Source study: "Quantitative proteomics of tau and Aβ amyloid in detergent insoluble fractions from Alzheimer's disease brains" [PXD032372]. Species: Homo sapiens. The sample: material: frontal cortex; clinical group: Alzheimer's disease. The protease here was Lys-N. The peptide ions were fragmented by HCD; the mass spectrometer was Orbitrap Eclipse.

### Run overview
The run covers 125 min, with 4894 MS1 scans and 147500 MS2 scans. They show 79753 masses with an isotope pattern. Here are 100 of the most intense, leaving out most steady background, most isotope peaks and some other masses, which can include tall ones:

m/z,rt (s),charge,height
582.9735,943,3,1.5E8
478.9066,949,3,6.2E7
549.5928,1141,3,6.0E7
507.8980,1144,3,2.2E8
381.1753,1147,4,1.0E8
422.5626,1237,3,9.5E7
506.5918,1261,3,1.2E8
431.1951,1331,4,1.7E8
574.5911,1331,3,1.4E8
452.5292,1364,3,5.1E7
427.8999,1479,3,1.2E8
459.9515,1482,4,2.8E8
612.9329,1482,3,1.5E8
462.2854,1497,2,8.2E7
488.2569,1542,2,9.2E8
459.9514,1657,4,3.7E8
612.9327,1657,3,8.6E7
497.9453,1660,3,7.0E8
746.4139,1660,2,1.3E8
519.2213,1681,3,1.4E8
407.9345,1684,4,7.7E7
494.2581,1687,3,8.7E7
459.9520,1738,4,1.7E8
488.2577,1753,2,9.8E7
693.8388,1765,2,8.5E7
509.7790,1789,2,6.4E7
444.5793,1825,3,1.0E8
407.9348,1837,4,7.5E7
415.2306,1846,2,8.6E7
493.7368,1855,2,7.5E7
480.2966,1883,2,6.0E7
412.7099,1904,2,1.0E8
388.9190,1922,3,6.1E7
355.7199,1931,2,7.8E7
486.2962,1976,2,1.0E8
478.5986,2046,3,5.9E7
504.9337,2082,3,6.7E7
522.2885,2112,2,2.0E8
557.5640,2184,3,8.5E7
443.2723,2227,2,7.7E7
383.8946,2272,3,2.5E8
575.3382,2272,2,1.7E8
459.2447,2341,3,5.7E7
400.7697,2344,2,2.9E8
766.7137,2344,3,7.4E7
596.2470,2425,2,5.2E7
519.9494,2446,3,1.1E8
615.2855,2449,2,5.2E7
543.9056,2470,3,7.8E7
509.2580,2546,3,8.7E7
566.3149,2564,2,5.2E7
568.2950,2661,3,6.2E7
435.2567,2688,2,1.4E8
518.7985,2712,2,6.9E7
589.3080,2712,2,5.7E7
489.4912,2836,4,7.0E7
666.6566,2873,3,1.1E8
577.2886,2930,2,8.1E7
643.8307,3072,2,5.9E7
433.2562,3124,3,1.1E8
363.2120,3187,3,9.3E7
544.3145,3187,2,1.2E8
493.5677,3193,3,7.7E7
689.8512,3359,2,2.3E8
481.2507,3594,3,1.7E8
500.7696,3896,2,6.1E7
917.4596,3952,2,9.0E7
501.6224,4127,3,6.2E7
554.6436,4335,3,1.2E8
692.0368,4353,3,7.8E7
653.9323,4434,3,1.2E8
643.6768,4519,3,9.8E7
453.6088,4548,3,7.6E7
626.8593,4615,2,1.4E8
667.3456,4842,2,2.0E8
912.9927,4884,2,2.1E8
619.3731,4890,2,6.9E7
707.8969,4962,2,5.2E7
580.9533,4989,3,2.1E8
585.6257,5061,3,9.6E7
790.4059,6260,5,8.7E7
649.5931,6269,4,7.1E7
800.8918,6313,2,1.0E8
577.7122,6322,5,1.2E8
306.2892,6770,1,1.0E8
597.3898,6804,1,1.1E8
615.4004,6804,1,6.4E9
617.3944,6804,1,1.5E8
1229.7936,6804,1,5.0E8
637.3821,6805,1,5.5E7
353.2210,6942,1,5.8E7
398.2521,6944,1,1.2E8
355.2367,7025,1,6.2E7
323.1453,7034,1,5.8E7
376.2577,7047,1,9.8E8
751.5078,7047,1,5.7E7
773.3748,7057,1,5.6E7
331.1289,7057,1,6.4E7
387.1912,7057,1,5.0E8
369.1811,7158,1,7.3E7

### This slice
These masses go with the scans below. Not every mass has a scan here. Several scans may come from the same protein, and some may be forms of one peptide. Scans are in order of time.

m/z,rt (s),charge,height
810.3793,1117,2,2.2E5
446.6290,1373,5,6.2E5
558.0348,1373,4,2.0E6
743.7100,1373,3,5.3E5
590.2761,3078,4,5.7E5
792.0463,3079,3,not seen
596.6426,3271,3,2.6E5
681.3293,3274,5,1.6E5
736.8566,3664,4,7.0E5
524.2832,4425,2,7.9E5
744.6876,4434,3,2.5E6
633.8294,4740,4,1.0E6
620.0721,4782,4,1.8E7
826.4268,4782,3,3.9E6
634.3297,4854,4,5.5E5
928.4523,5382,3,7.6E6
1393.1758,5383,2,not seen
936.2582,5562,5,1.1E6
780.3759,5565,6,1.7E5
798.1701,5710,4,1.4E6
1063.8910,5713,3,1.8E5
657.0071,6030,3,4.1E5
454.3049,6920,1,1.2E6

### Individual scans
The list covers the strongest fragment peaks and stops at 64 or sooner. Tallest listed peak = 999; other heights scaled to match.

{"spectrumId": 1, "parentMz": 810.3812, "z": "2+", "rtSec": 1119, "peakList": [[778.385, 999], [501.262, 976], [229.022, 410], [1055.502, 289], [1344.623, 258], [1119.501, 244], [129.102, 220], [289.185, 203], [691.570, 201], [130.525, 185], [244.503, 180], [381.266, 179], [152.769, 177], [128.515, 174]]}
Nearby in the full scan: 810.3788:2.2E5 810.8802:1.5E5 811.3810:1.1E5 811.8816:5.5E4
ID: KM[+15.9949]LGGDEEKDPDAAK [60%]
From: Complexin-1 (CPLX1, O14810), if the peptide is right
Peak identities: 129.10 y(1)-H2O+, 289.19 y(3)+, 501.26 y(5)+, 778.39 precursor-CH4SO++, 1055.50 b(10)-CH4SO+, 1119.50 b(10)+, 1344.62 y(13)+

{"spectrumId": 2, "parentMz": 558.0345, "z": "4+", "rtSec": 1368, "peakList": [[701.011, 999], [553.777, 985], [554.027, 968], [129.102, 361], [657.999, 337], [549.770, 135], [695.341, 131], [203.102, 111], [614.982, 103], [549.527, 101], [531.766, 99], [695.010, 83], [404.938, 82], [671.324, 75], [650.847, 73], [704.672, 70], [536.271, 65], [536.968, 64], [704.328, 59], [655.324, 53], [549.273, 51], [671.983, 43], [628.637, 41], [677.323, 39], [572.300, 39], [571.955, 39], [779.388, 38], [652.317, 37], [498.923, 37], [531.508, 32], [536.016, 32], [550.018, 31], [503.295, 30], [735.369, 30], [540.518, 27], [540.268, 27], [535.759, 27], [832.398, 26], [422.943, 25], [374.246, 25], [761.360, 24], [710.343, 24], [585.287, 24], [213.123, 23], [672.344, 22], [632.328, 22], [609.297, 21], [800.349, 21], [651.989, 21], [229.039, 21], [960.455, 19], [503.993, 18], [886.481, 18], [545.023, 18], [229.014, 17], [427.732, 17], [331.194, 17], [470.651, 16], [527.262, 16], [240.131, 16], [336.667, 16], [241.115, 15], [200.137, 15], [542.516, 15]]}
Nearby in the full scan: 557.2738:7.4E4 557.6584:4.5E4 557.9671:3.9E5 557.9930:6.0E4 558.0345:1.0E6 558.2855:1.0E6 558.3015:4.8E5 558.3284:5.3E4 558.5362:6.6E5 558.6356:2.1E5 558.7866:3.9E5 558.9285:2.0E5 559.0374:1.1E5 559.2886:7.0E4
ID: KEEERQEALRQAEEERKA [99%]
From: Complexin-1 (CPLX1, O14810)
Peak identities: 200.14 y(2)-H2O+, 240.13 b(2)-H2O+, 241.12 b(2)-NH3+, 336.67 b(5)++, 374.25 y(3)+, 503.30 y(4)+, 553.78 precursor-NH3++++, 554.03 precursor-NH3++++ isotope, 614.98 y(15)+++, 632.33 y(5)+, 650.85 y(11)++, 658.00 y(16)+++, 671.32 b(16)+++, 672.34 b(5)+, 701.01 y(17)+++, 761.36 y(6)+, 779.39 y(13)++, 832.40 y(7)+, 960.46 y(8)+

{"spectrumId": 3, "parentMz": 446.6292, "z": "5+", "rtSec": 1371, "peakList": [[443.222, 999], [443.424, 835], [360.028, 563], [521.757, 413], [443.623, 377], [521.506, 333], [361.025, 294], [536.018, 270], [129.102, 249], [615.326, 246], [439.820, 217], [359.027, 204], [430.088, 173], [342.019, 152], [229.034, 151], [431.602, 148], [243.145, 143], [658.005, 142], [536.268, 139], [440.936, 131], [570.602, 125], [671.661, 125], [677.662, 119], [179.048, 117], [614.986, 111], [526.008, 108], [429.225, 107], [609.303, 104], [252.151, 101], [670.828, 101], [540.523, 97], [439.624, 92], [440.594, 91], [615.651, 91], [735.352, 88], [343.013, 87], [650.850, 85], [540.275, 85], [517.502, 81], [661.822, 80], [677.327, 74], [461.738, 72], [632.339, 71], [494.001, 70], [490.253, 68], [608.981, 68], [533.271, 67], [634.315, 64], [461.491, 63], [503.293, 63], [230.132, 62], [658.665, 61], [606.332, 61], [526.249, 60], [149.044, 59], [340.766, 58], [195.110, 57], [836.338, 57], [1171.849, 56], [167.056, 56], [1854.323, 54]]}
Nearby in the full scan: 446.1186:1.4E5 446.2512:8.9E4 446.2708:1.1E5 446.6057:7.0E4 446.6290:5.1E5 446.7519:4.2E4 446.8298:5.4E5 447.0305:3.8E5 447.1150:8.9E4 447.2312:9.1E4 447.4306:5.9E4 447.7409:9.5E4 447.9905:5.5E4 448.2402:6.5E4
The same neutral mass as scan 2, in a different charge state and at about the same time. Shared peaks include that scan's y(4)+, y(5)+, y(11)++, y(15)+++ and y(16)+++.
ID: KEEERQEALRQAEEERKA [90%]
From: Complexin-1 (CPLX1, O14810)
Peak identities: 243.15 y(4)-H2O++, 252.15 y(4)++, 443.22 precursor-NH3^5, 443.42 precursor-NH3^5 isotope, 443.62 precursor-NH3^5 2nd isotope, 490.25 b(12)+++, 503.29 y(4)+, 533.27 b(13)+++, 606.33 y(10)-H2O++, 614.99 y(15)+++, 615.33 y(10)++, 632.34 y(5)+, 650.85 y(11)++, 658.01 y(16)+++

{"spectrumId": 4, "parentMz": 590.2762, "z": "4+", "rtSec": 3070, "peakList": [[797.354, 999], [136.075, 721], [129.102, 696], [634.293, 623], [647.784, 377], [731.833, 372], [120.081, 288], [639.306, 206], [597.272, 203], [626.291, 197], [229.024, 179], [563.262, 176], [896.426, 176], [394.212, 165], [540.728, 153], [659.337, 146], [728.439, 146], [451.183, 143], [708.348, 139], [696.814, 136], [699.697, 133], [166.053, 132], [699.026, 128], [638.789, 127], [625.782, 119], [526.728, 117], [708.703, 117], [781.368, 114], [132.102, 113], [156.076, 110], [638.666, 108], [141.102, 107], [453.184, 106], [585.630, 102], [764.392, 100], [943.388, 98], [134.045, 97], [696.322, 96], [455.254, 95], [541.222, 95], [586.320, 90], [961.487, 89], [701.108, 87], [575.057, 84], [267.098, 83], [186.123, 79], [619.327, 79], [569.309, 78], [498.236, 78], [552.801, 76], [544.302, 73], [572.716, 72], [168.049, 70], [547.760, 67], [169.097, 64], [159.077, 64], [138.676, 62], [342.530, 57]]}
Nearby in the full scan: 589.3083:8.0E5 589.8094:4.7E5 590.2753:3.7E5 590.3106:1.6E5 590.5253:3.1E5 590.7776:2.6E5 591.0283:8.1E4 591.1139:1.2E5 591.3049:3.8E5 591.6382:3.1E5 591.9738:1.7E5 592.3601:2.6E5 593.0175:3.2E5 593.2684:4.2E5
ID: KHNNC[+57.0215]MASHLTPAVYARLC[+57.0215]D [99%]
From: Creatine kinase U-type, mitochondrial (CKMT1A, P12532)
Peak identities: 134.05 y(1)+, 136.08 immonium Y, 141.10 int. PA-CO, 159.08 int. AS, 169.10 int. PA, 540.73 b(9)++, 563.26 y(4)+, 597.27 b(10)++, 634.29 y(5)+, 638.79 b(11)-H2O++, 647.78 b(11)++, 696.32 b(12)++, 708.35 y(12)++, 731.83 b(13)++, 781.37 b(14)++, 797.35 y(6)+, 896.43 y(7)+, 943.39 b(8)+

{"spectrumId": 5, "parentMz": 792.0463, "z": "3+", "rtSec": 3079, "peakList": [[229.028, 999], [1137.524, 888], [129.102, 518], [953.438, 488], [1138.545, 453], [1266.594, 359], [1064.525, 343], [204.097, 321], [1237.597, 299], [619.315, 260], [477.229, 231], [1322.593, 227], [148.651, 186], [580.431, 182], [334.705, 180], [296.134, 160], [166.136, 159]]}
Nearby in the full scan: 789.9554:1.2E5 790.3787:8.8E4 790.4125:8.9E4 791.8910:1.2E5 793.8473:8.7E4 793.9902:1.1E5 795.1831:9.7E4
ID: KNVLGHM[+15.9949]QQGGAPSPFDRNFGT [60%]
From: ATP-dependent 6-phosphofructokinase, platelet type (PFKP, Q01813), if the peptide is right
Peak identities: 477.23 y(8)++, 619.32 b(12)++, 953.44 y(8)+, 1137.52 y(10)+, 1237.60 b(12)+, 1322.59 y(13)+

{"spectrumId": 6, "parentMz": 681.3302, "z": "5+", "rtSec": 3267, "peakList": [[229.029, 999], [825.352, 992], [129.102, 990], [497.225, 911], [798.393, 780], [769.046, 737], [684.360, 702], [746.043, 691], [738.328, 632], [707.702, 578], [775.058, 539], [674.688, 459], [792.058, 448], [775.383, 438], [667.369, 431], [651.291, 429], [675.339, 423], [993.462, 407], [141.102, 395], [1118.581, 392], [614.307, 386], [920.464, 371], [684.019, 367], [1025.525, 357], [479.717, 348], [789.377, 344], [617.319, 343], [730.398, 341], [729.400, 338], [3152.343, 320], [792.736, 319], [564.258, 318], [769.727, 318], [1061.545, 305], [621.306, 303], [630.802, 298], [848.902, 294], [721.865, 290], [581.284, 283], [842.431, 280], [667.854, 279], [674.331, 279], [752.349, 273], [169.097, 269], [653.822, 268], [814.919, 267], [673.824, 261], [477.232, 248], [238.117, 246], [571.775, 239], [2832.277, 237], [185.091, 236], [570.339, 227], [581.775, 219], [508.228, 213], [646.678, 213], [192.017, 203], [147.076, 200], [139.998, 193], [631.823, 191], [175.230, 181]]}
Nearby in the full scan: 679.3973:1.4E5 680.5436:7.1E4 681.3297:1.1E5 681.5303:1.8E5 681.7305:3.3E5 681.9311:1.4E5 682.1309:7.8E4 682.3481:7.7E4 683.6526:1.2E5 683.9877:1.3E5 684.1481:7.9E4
ID: KRFPEAPSC[+57.0215]SVSISHVGPIADSSPASSSSKSQD [90%]
From: PHD finger protein 24 (PHF24, Q9UPV7)
Peak identities: 477.23 y(4)+, 497.23 y(10)++, 564.26 y(5)+, 571.78 b(10)-H2O++, 621.31 b(11)-H2O++, 651.29 y(6)+, 673.82 b(12)++, 674.33 b(12)++ isotope, 684.02 b(19)+++, 684.36 b(19)+++ isotope, 707.70 b(20)+++, 721.87 b(13)-NH3++, 729.40 b(6)+, 738.33 y(7)+, 746.04 b(21)+++, 775.06 b(22)+++, 825.35 y(8)+, 842.43 b(15)++, 920.46 b(17)++, 993.46 y(10)+, 1025.53 b(19)++, 1118.58 b(21)++

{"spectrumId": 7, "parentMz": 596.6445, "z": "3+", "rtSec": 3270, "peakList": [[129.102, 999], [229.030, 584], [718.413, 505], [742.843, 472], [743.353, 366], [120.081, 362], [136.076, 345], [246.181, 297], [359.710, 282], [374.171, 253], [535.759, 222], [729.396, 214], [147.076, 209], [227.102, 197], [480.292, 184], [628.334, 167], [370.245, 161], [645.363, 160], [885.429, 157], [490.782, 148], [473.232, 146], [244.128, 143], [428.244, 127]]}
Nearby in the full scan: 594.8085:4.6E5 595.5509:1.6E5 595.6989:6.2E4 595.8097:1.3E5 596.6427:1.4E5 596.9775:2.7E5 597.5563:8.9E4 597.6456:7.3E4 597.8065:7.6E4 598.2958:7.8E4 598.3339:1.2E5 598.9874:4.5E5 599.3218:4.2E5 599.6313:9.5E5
ID: KLQEEQENAPEFVKV [90%]
From: Protein FAM107B (FAM107B, Q9H098)
Peak identities: 120.08 immonium F, 246.18 y(2)+, 359.71 y(6)++, 370.25 b(3)+, 374.17 int. PEF, 535.76 b(9)++, 628.33 b(5)+, 718.41 y(6)+, 885.43 b(7)+

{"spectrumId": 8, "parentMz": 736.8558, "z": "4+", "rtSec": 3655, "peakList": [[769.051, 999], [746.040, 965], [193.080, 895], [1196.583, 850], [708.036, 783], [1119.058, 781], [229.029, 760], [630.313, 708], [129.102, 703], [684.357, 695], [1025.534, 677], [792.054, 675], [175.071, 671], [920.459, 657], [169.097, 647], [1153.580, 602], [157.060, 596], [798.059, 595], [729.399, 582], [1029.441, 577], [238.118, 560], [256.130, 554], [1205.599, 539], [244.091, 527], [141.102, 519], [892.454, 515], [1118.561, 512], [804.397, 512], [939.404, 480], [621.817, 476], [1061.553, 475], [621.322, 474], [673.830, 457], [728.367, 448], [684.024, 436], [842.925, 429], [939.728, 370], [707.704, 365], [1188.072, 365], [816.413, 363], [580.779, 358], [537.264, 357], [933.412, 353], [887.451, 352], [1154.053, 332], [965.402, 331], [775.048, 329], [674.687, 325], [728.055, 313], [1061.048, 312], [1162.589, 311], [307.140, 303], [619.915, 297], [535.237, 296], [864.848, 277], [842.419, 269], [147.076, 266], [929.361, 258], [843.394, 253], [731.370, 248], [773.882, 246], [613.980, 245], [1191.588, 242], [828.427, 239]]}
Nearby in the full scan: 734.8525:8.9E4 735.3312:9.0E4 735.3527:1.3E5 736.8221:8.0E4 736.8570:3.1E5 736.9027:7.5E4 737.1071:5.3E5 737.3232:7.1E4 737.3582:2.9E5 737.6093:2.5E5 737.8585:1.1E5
Compared with scan 6, the neutral mass is about 458.22 Da lighter. Recurring here: that scan's b(15)++, b(17)++, b(19)++, b(19)+++, b(20)+++, b(21)++, b(21)+++ and b(22)+++. Shifted by that mass: scan 6's y(10)+ to 535.24 (y(6)+ here).
ID: KRFPEAPSC[+57.0215]SVSISHVGPIADSSPASSSS [99%]
From: PHD finger protein 24 (PHF24, Q9UPV7)
Peak identities: 175.07 y(2)-H2O+, 193.08 y(2)+, 238.12 int. APS-H2O, 256.13 int. APS, 535.24 y(6)+, 537.26 b(9)++, 580.78 b(10)++, 613.98 b(17)+++, 630.31 b(11)++, 673.83 b(12)++, 684.02 b(19)+++, 684.36 b(19)+++ isotope, 707.70 b(20)+++, 708.04 b(20)+++ isotope, 729.40 b(6)+, 746.04 b(21)+++, 773.88 b(14)++, 775.05 b(22)+++, 842.42 b(15)++, 842.93 b(15)++ isotope, 843.39 y(18)++, 920.46 b(17)++, 1025.53 b(19)++, 1061.05 b(20)++, 1061.55 b(20)++ isotope, 1118.56 b(21)++, 1119.06 b(21)++ isotope, 1153.58 b(22)-NH3++, 1196.58 b(23)-H2O++, 1205.60 b(23)++

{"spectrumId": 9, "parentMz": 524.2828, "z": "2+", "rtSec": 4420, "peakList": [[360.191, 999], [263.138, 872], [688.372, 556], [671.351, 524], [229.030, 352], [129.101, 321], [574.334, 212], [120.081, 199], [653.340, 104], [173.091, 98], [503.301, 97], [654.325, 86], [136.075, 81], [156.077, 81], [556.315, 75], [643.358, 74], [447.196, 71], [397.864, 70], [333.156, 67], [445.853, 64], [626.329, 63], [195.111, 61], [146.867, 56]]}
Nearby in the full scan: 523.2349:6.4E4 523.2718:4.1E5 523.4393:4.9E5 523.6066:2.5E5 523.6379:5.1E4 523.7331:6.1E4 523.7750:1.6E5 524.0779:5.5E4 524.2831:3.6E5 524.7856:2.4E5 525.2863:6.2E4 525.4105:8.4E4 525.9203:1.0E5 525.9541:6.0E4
ID: KLNFANPPF [99%]
From: Dual specificity mitogen-activated protein kinase kinase 4 (MAP2K4, P45985)
Peak identities: 120.08 immonium F, 195.11 int. PP, 263.14 y(2)+, 333.16 int. NFA, 360.19 y(3)+, 447.20 int. NFAN, 503.30 b(4)+, 556.32 b(5)-H2O+, 574.33 b(5)+, 671.35 b(6)-NH3+, 688.37 b(6)+

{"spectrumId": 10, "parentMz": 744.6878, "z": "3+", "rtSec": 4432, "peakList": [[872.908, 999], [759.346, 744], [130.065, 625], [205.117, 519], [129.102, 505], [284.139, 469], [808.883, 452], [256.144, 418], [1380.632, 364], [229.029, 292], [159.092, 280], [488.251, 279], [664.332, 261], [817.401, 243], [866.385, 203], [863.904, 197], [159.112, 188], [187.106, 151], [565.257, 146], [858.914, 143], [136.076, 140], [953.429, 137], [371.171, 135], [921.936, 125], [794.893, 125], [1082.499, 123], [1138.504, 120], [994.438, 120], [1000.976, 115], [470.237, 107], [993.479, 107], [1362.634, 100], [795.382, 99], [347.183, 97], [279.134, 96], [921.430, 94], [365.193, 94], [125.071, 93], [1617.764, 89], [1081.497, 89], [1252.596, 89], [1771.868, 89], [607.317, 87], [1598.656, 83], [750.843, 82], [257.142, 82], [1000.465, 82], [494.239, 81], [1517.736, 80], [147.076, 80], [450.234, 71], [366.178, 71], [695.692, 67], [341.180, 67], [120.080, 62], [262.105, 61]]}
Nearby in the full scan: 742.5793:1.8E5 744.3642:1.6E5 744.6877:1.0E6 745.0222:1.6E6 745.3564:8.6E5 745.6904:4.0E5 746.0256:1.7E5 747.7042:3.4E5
ID: KASYDVSDSGQLEHVQPWSV [99%]
From: ATP-dependent 6-phosphofructokinase, platelet type (PFKP, Q01813)
Peak identities: 136.08 immonium Y, 159.09 immonium W, 187.11 y(2)-H2O+, 205.12 y(2)+, 256.14 int. PW-CO, 284.14 int. PW, 365.19 int. HVQ, 366.18 int. EHV, 371.17 int. PWS, 450.23 b(4)+, 470.24 y(4)-H2O+, 488.25 y(4)+, 494.24 int. EHVQ, 565.26 b(5)+, 664.33 b(6)+, 750.84 b(14)-NH3++, 759.35 b(14)++, 808.88 b(15)++, 863.90 b(16)-H2O++, 866.39 b(8)+, 872.91 b(16)++, 921.43 b(17)++, 921.94 b(17)++ isotope, 953.43 b(9)+, 1138.50 b(11)+, 1362.63 b(13)-H2O+, 1380.63 b(13)+

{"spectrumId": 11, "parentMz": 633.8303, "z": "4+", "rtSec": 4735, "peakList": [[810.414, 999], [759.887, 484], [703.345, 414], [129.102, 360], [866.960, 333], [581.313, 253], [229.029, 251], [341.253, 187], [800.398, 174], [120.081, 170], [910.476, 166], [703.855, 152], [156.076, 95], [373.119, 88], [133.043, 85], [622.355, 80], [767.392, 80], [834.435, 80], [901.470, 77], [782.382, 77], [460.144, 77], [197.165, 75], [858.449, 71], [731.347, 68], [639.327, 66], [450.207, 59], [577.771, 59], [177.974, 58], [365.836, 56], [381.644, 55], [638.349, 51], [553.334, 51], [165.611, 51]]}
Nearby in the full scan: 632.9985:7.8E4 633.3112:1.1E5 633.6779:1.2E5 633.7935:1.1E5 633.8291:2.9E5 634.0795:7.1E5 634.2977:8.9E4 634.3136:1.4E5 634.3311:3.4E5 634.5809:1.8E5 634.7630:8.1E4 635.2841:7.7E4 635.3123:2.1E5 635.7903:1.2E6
ID: KVIPDC[+57.0215]SLTLEDFLRYRHQAA [90%]
From: PHD finger protein 24 (PHF24, Q9UPV7)
Peak identities: 120.08 immonium F, 133.04 immonium C(cam), 341.25 b(3)+, 373.12 int. PDC[+57.0215], 460.14 int. PDC[+57.0215]S, 553.33 b(5)+, 581.31 y(9)++, 703.35 y(11)++, 731.35 y(18)+++, 759.89 b(13)++, 782.38 b(7)-H2O+, 800.40 b(7)+, 810.41 y(13)++, 858.45 y(14)-NH3++, 866.96 y(14)++, 901.47 y(7)+, 910.48 y(15)++

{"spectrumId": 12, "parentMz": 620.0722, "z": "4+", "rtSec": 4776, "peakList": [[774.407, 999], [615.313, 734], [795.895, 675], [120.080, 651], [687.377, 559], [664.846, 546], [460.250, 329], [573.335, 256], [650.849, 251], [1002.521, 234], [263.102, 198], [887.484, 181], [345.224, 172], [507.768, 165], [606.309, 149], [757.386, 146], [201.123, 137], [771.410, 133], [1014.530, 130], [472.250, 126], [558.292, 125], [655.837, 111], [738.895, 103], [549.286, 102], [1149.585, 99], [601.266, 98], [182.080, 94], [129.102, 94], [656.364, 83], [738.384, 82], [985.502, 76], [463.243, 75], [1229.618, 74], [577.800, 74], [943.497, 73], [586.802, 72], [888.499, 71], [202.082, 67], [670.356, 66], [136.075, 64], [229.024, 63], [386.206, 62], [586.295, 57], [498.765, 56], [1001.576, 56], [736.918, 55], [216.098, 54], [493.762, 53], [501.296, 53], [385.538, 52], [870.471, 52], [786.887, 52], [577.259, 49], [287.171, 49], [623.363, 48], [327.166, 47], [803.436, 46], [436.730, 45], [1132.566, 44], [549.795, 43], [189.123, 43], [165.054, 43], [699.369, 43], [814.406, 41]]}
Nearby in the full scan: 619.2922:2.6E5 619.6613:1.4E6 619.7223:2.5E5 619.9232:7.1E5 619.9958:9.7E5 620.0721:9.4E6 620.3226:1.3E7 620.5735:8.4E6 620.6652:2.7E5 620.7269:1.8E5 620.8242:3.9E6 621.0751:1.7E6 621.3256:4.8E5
ID: KRGTGGVDTAATGGVFDISNLDRLG [99%]
From: Creatine kinase U-type, mitochondrial (CKMT1A, P12532)
Peak identities: 120.08 immonium F, 189.12 y(2)+, 201.12 int. IS, 202.08 int. SN, 216.10 int. GTG, 263.10 int. FD, 287.17 y(5)++, 345.22 y(3)+, 386.21 b(8)++, 436.73 b(9)++, 460.25 y(4)+, 463.24 b(10)-H2O++, 472.25 b(10)++, 498.77 b(11)-H2O++, 507.77 b(11)++, 549.29 b(12)-H2O++, 558.29 b(12)++, 573.34 y(5)+, 577.80 b(13)-H2O++, 586.80 b(13)++, 606.31 b(14)-H2O++, 615.31 b(14)++, 655.84 b(15)-H2O++, 664.85 b(15)++, 670.36 y(6)-NH3+, 687.38 y(6)+, 738.38 b(16)++, 757.39 y(7)-NH3+, 771.41 b(8)+, 774.41 y(7)+, 786.89 b(17)-H2O++, 795.90 b(17)++, 870.47 y(8)-NH3+, 887.48 y(8)+, 943.50 b(10)+, 1002.52 y(9)+, 1014.53 b(11)+, 1132.57 y(10)-NH3+, 1149.59 y(10)+, 1229.62 b(14)+

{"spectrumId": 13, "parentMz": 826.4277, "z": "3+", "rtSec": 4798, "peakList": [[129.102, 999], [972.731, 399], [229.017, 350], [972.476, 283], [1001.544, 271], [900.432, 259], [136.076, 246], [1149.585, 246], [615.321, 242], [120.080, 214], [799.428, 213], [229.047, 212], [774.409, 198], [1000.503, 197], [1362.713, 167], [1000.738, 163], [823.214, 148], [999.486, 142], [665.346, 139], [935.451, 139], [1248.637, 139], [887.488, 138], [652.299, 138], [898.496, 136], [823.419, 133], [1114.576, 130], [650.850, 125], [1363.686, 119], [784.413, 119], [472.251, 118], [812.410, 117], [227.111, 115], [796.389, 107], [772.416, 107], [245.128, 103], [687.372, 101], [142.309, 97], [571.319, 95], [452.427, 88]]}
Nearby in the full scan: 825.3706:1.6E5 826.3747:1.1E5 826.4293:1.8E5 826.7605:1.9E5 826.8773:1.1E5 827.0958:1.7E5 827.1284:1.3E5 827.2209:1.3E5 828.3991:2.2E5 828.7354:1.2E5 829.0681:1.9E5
Same neutral mass as scan 12, in a different charge state and at about the same time. The peaks in common include scan 12's b(10)++, b(14)++, y(6)+, y(7)+, y(8)+ and y(10)+.
ID: KRGTGGVDTAATGGVFDISNLDRLG [90%]
From: Creatine kinase U-type, mitochondrial (CKMT1A, P12532)
Peak identities: 120.08 immonium F, 472.25 b(10)++, 615.32 b(14)++, 687.37 y(6)+, 774.41 y(7)+, 887.49 y(8)+, 1000.50 b(21)-H2O++, 1149.59 y(10)+, 1248.64 y(11)+, 1362.71 y(13)+

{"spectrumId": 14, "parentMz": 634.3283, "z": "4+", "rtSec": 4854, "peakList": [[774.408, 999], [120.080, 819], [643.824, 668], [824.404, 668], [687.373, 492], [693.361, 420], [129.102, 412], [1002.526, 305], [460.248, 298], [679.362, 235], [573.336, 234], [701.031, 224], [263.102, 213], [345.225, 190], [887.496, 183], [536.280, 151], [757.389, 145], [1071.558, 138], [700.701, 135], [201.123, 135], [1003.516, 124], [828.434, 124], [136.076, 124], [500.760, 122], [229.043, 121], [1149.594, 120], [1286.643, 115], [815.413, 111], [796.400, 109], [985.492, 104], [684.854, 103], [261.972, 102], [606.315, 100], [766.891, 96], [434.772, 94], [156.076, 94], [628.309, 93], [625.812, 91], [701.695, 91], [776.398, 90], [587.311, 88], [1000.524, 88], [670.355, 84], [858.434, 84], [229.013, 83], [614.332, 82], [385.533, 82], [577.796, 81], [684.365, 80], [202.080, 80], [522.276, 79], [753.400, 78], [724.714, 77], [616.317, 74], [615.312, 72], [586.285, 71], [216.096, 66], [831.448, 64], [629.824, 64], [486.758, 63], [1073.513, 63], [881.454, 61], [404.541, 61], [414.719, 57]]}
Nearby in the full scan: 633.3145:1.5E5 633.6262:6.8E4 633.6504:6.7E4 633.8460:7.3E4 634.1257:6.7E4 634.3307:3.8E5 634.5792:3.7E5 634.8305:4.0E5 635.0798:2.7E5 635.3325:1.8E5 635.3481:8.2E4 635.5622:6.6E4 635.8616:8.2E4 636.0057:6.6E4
ID: KRGTGGVD[+57.0215]TAATGGVFDISNLDRLG [25%] / K[+57.0215]RGTGGVDTAATGGVFDISNLDRLG [10%] / [+57.0215]-KRGTGGVDTAATGGVFDISNLDRLG [5%]
Too few site-determining ions to place the modification firmly.
From: Creatine kinase U-type, mitochondrial (CKMT1A, P12532), if the peptide is right
Peak identities for the leading candidate: 120.08 immonium F, 201.12 int. IS, 202.08 int. SN, 216.10 int. GTG, 263.10 int. FD, 345.23 y(3)+, 414.72 b(8)++, 460.25 y(4)+, 500.76 b(10)++, 536.28 b(11)++, 573.34 y(5)+, 577.80 b(12)-H2O++, 606.32 b(13)-H2O++, 615.31 b(13)++, 616.32 y(11)-NH3++, 629.82 precursor-H2O++++, 643.82 b(14)++, 670.36 y(6)-NH3+, 684.37 b(15)-H2O++, 684.85 b(15)-NH3++, 687.37 y(6)+, 693.36 b(15)++, 757.39 y(7)-NH3+, 766.89 b(16)++, 774.41 y(7)+, 815.41 b(17)-H2O++, 824.40 b(17)++, 828.43 b(8)+, 887.50 y(8)+, 985.49 y(9)-NH3+, 1000.52 b(10)+, 1002.53 y(9)+, 1071.56 b(11)+, 1149.59 y(10)+, 1286.64 b(14)+

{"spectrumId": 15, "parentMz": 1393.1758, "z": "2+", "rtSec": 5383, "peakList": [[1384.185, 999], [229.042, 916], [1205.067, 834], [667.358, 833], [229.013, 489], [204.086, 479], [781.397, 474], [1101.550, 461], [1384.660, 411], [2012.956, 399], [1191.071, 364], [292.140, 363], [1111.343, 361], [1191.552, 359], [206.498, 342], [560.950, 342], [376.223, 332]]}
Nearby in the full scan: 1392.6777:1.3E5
ID: KTTPTGWTLDQC[+57.0215]IQTGVDNPGHPFI picked at isotope +2 [55%]
From: Creatine kinase U-type, mitochondrial (CKMT1A, P12532), if the peptide is right
Peak identities: 292.14 int. PGH, 376.22 y(3)+, 667.36 y(6)+, 781.40 y(7)+, 1101.55 b(10)+

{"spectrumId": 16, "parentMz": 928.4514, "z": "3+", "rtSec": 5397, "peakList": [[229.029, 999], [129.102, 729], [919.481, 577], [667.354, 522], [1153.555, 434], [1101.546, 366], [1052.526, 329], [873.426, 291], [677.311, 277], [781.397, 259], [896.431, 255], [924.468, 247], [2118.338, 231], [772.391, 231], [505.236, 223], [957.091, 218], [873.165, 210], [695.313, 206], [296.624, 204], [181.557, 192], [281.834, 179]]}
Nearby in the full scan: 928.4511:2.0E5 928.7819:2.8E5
ID: KTTPTGWTLDQC[+57.0215]IQTGVDNPGHPFI [90%]
From: Creatine kinase U-type, mitochondrial (CKMT1A, P12532)
Peak identities: 667.35 y(6)+, 695.31 b(12)++, 772.39 b(7)+, 781.40 y(7)+, 873.43 b(8)+, 896.43 y(8)+, 1052.53 y(10)+, 1101.55 b(10)+, 1153.56 y(11)+

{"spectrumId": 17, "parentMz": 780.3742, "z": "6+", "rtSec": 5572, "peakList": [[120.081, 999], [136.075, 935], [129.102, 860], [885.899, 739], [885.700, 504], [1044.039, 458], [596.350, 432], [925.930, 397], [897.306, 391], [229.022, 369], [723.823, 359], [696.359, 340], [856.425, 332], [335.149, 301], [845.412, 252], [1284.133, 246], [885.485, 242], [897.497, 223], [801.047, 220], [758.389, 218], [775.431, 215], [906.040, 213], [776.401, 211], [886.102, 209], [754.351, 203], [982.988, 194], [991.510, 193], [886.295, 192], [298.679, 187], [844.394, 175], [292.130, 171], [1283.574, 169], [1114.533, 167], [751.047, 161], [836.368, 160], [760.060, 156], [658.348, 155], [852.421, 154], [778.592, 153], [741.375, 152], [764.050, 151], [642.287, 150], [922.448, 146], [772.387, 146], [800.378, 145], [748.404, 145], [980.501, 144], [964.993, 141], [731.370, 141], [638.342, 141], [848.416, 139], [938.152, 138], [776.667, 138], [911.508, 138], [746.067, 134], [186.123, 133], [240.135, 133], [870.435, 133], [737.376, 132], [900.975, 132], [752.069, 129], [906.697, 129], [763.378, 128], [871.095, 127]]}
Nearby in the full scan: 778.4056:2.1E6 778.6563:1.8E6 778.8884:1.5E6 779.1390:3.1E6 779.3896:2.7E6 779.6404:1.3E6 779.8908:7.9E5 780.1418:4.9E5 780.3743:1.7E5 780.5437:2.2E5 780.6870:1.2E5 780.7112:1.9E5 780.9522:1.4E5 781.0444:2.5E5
ID: KTTIQRGLVLRNESC[+57.0215]SENYTTDFIYQLYSEEGKGVFDC[+57.0215]R [60%]
From: ATP-dependent 6-phosphofructokinase, platelet type (PFKP, Q01813), if the peptide is right
Peak identities: 120.08 immonium F, 136.08 immonium Y, 335.15 y(2)+, 642.29 y(11)++, 658.35 b(17)+++, 696.36 b(18)+++, 723.82 y(12)++, 844.39 y(14)++, 856.43 b(22)+++, 925.93 y(15)++, 1044.04 b(18)++, 1283.57 y(11)+, 1284.13 b(22)++

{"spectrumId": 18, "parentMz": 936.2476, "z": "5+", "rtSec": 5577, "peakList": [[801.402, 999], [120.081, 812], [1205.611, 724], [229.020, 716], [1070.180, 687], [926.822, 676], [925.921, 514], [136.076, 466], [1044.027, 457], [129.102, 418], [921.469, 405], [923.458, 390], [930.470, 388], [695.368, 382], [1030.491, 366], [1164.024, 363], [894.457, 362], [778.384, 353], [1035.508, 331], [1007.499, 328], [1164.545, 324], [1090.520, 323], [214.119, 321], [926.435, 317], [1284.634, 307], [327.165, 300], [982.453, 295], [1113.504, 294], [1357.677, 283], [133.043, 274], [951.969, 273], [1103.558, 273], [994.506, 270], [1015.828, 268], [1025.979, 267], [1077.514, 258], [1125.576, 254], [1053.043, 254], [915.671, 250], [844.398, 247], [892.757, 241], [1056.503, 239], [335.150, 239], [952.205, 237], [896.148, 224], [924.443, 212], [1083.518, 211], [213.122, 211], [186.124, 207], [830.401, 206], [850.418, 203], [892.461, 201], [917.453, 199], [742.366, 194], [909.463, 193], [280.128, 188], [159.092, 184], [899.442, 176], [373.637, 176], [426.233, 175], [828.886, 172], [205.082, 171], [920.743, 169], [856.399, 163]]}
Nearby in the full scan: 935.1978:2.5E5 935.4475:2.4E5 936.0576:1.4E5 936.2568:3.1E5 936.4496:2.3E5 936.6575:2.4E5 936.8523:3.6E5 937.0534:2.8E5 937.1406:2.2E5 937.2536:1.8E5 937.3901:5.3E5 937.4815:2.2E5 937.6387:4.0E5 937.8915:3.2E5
ID: KTTIQRGLVLRNESC[+57.0215]SENYTTDFIYQLYSEEGKGVFDC[+57.0215]R [60%]
From: ATP-dependent 6-phosphofructokinase, platelet type (PFKP, Q01813), if the peptide is right
Peak identities: 120.08 immonium F, 133.04 immonium C(cam), 136.08 immonium Y, 213.12 b(2)-NH3+, 335.15 y(2)+, 844.40 y(14)++, 925.92 y(15)++, 982.45 y(16)++, 1035.51 b(18)-NH3++, 1044.03 b(18)++, 1113.50 y(18)++, 1125.58 b(19)++, 1164.02 y(19)++, 1357.68 b(23)++

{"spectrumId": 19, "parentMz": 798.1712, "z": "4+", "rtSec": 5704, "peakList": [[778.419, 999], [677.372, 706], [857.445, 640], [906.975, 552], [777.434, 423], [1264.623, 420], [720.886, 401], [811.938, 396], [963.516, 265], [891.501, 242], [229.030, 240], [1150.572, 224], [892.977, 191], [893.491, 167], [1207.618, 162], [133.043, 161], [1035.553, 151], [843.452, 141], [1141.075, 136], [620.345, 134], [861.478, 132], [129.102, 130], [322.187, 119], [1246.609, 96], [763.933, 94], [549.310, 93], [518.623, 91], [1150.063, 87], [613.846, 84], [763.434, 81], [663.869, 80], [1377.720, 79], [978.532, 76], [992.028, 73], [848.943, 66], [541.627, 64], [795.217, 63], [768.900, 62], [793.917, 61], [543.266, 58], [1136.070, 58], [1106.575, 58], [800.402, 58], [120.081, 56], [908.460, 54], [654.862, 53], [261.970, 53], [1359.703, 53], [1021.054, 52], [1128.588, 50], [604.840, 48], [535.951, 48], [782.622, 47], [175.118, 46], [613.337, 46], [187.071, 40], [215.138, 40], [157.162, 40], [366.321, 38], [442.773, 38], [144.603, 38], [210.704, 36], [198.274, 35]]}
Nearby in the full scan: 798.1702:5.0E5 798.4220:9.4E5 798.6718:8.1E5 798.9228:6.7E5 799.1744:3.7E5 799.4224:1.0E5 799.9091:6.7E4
ID: KAAC[+57.0215]NLLQRGITNLC[+57.0215]VIGGDGSLTGANLFR [99%]
From: ATP-dependent 6-phosphofructokinase, platelet type (PFKP, Q01813)
Peak identities: 120.08 immonium F, 133.04 immonium C(cam), 175.12 y(1)+, 215.14 int. IT, 322.19 y(2)+, 518.62 b(14)+++, 549.31 y(4)+, 604.84 b(11)-NH3++, 613.34 b(11)++, 620.35 y(5)+, 654.86 b(12)-H2O++, 663.87 b(12)++, 677.37 y(6)+, 720.89 b(13)++, 777.43 b(14)++, 778.42 y(7)+, 793.92 precursor-NH3++++, 848.94 b(15)-NH3++, 857.45 b(15)++, 891.50 y(8)+, 906.98 b(16)++, 963.52 b(17)++, 978.53 y(9)+, 992.03 b(18)++, 1035.55 y(10)+, 1106.58 b(21)++, 1141.08 b(22)-H2O++, 1150.57 y(11)+, 1207.62 y(12)+, 1246.61 y(13)-H2O+, 1264.62 y(13)+, 1359.70 y(14)-H2O+, 1377.72 y(14)+

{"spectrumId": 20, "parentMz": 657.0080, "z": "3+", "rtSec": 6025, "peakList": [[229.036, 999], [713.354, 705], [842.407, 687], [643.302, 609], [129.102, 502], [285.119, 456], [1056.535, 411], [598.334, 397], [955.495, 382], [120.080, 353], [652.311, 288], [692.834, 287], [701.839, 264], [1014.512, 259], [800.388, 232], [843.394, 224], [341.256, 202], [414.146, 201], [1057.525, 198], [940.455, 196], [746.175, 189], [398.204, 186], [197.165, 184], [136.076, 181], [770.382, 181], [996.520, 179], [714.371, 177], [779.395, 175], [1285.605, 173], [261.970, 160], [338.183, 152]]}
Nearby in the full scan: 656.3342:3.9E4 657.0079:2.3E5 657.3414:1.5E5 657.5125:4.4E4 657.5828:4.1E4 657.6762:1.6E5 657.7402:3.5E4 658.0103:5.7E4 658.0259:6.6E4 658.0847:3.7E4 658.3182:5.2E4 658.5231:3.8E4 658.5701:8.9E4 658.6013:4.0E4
Relative to scan 11, this peptide measures about 563.29 Da lighter. The peaks in common include scan 11's b(3)+ and b(7)+. Shifted by that mass: that scan's y(7)+ to 338.18 (y(2)+ here).
ID: KVIPDC[+57.0215]SLTLEDFLRY [99%]
From: PHD finger protein 24 (PHF24, Q9UPV7)
Peak identities: 120.08 immonium F, 136.08 immonium Y, 338.18 y(2)+, 341.26 b(3)+, 598.33 y(4)+, 713.35 b(6)+, 800.39 b(7)+, 842.41 y(6)+, 955.50 y(7)+, 996.52 b(9)-H2O+, 1014.51 b(9)+, 1056.54 y(8)+

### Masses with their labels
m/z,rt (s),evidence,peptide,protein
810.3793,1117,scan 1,KM[+15.9949]LGGDEEKDPDAAK (uncertain),"CPLX1, if the peptide is right"
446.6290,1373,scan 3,KEEERQEALRQAEEERKA,CPLX1
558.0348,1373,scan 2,KEEERQEALRQAEEERKA,CPLX1
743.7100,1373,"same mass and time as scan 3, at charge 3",KEEERQEALRQAEEERKA,CPLX1
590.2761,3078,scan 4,KHNNC[+57.0215]MASHLTPAVYARLC[+57.0215]D,CKMT1A
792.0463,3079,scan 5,KNVLGHM[+15.9949]QQGGAPSPFDRNFGT (uncertain),"PFKP, if the peptide is right"
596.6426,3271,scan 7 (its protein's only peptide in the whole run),KLQEEQENAPEFVKV,FAM107B (rests on one peptide)
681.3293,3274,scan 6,KRFPEAPSC[+57.0215]SVSISHVGPIADSSPASSSSKSQD,PHF24
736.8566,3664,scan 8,KRFPEAPSC[+57.0215]SVSISHVGPIADSSPASSSS,PHF24
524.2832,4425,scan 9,KLNFANPPF,MAP2K4
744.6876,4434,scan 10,KASYDVSDSGQLEHVQPWSV,PFKP
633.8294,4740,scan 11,KVIPDC[+57.0215]SLTLEDFLRYRHQAA,PHF24
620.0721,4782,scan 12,KRGTGGVDTAATGGVFDISNLDRLG,CKMT1A
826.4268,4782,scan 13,KRGTGGVDTAATGGVFDISNLDRLG,CKMT1A
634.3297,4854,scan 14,KRGTGGVD[+57.0215]TAATGGVFDISNLDRLG (only a guess),"CKMT1A, if the peptide is right"
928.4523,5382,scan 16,KTTPTGWTLDQC[+57.0215]IQTGVDNPGHPFI,CKMT1A
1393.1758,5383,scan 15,KTTPTGWTLDQC[+57.0215]IQTGVDNPGHPFI picked at isotope +2 (uncertain),"CKMT1A, if the peptide is right"
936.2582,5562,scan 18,KTTIQRGLVLRNESC[+57.0215]SENYTTDFIYQLYSEEGKGVFDC[+57.0215]R (uncertain),"PFKP, if the peptide is right"
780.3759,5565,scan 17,KTTIQRGLVLRNESC[+57.0215]SENYTTDFIYQLYSEEGKGVFDC[+57.0215]R (uncertain),"PFKP, if the peptide is right"
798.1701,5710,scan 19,KAAC[+57.0215]NLLQRGITNLC[+57.0215]VIGGDGSLTGANLFR,PFKP
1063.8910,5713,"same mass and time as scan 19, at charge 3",KAAC[+57.0215]NLLQRGITNLC[+57.0215]VIGGDGSLTGANLFR,PFKP
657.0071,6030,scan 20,KVIPDC[+57.0215]SLTLEDFLRY,PHF24
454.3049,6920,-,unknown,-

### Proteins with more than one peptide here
- Scans 4, 12, 13 and 16: 3 peptides of Creatine kinase U-type, mitochondrial (CKMT1A, P12532). These scans cover residues 58-102 and 352-376 of its 417 residues. Scans 14 and 15 may belong here too.
- Scans 6, 8, 11 and 20: 4 peptides of PHD finger protein 24 (PHF24, Q9UPV7). These scans cover residues 211-231 and 326-358 of its 400 residues.
- Scans 10 and 19: 2 peptides of ATP-dependent 6-phosphofructokinase, platelet type (PFKP, Q01813). These scans cover residues 109-138 and 765-784 of its 784 residues. Scans 5, 17 and 18 may belong here too.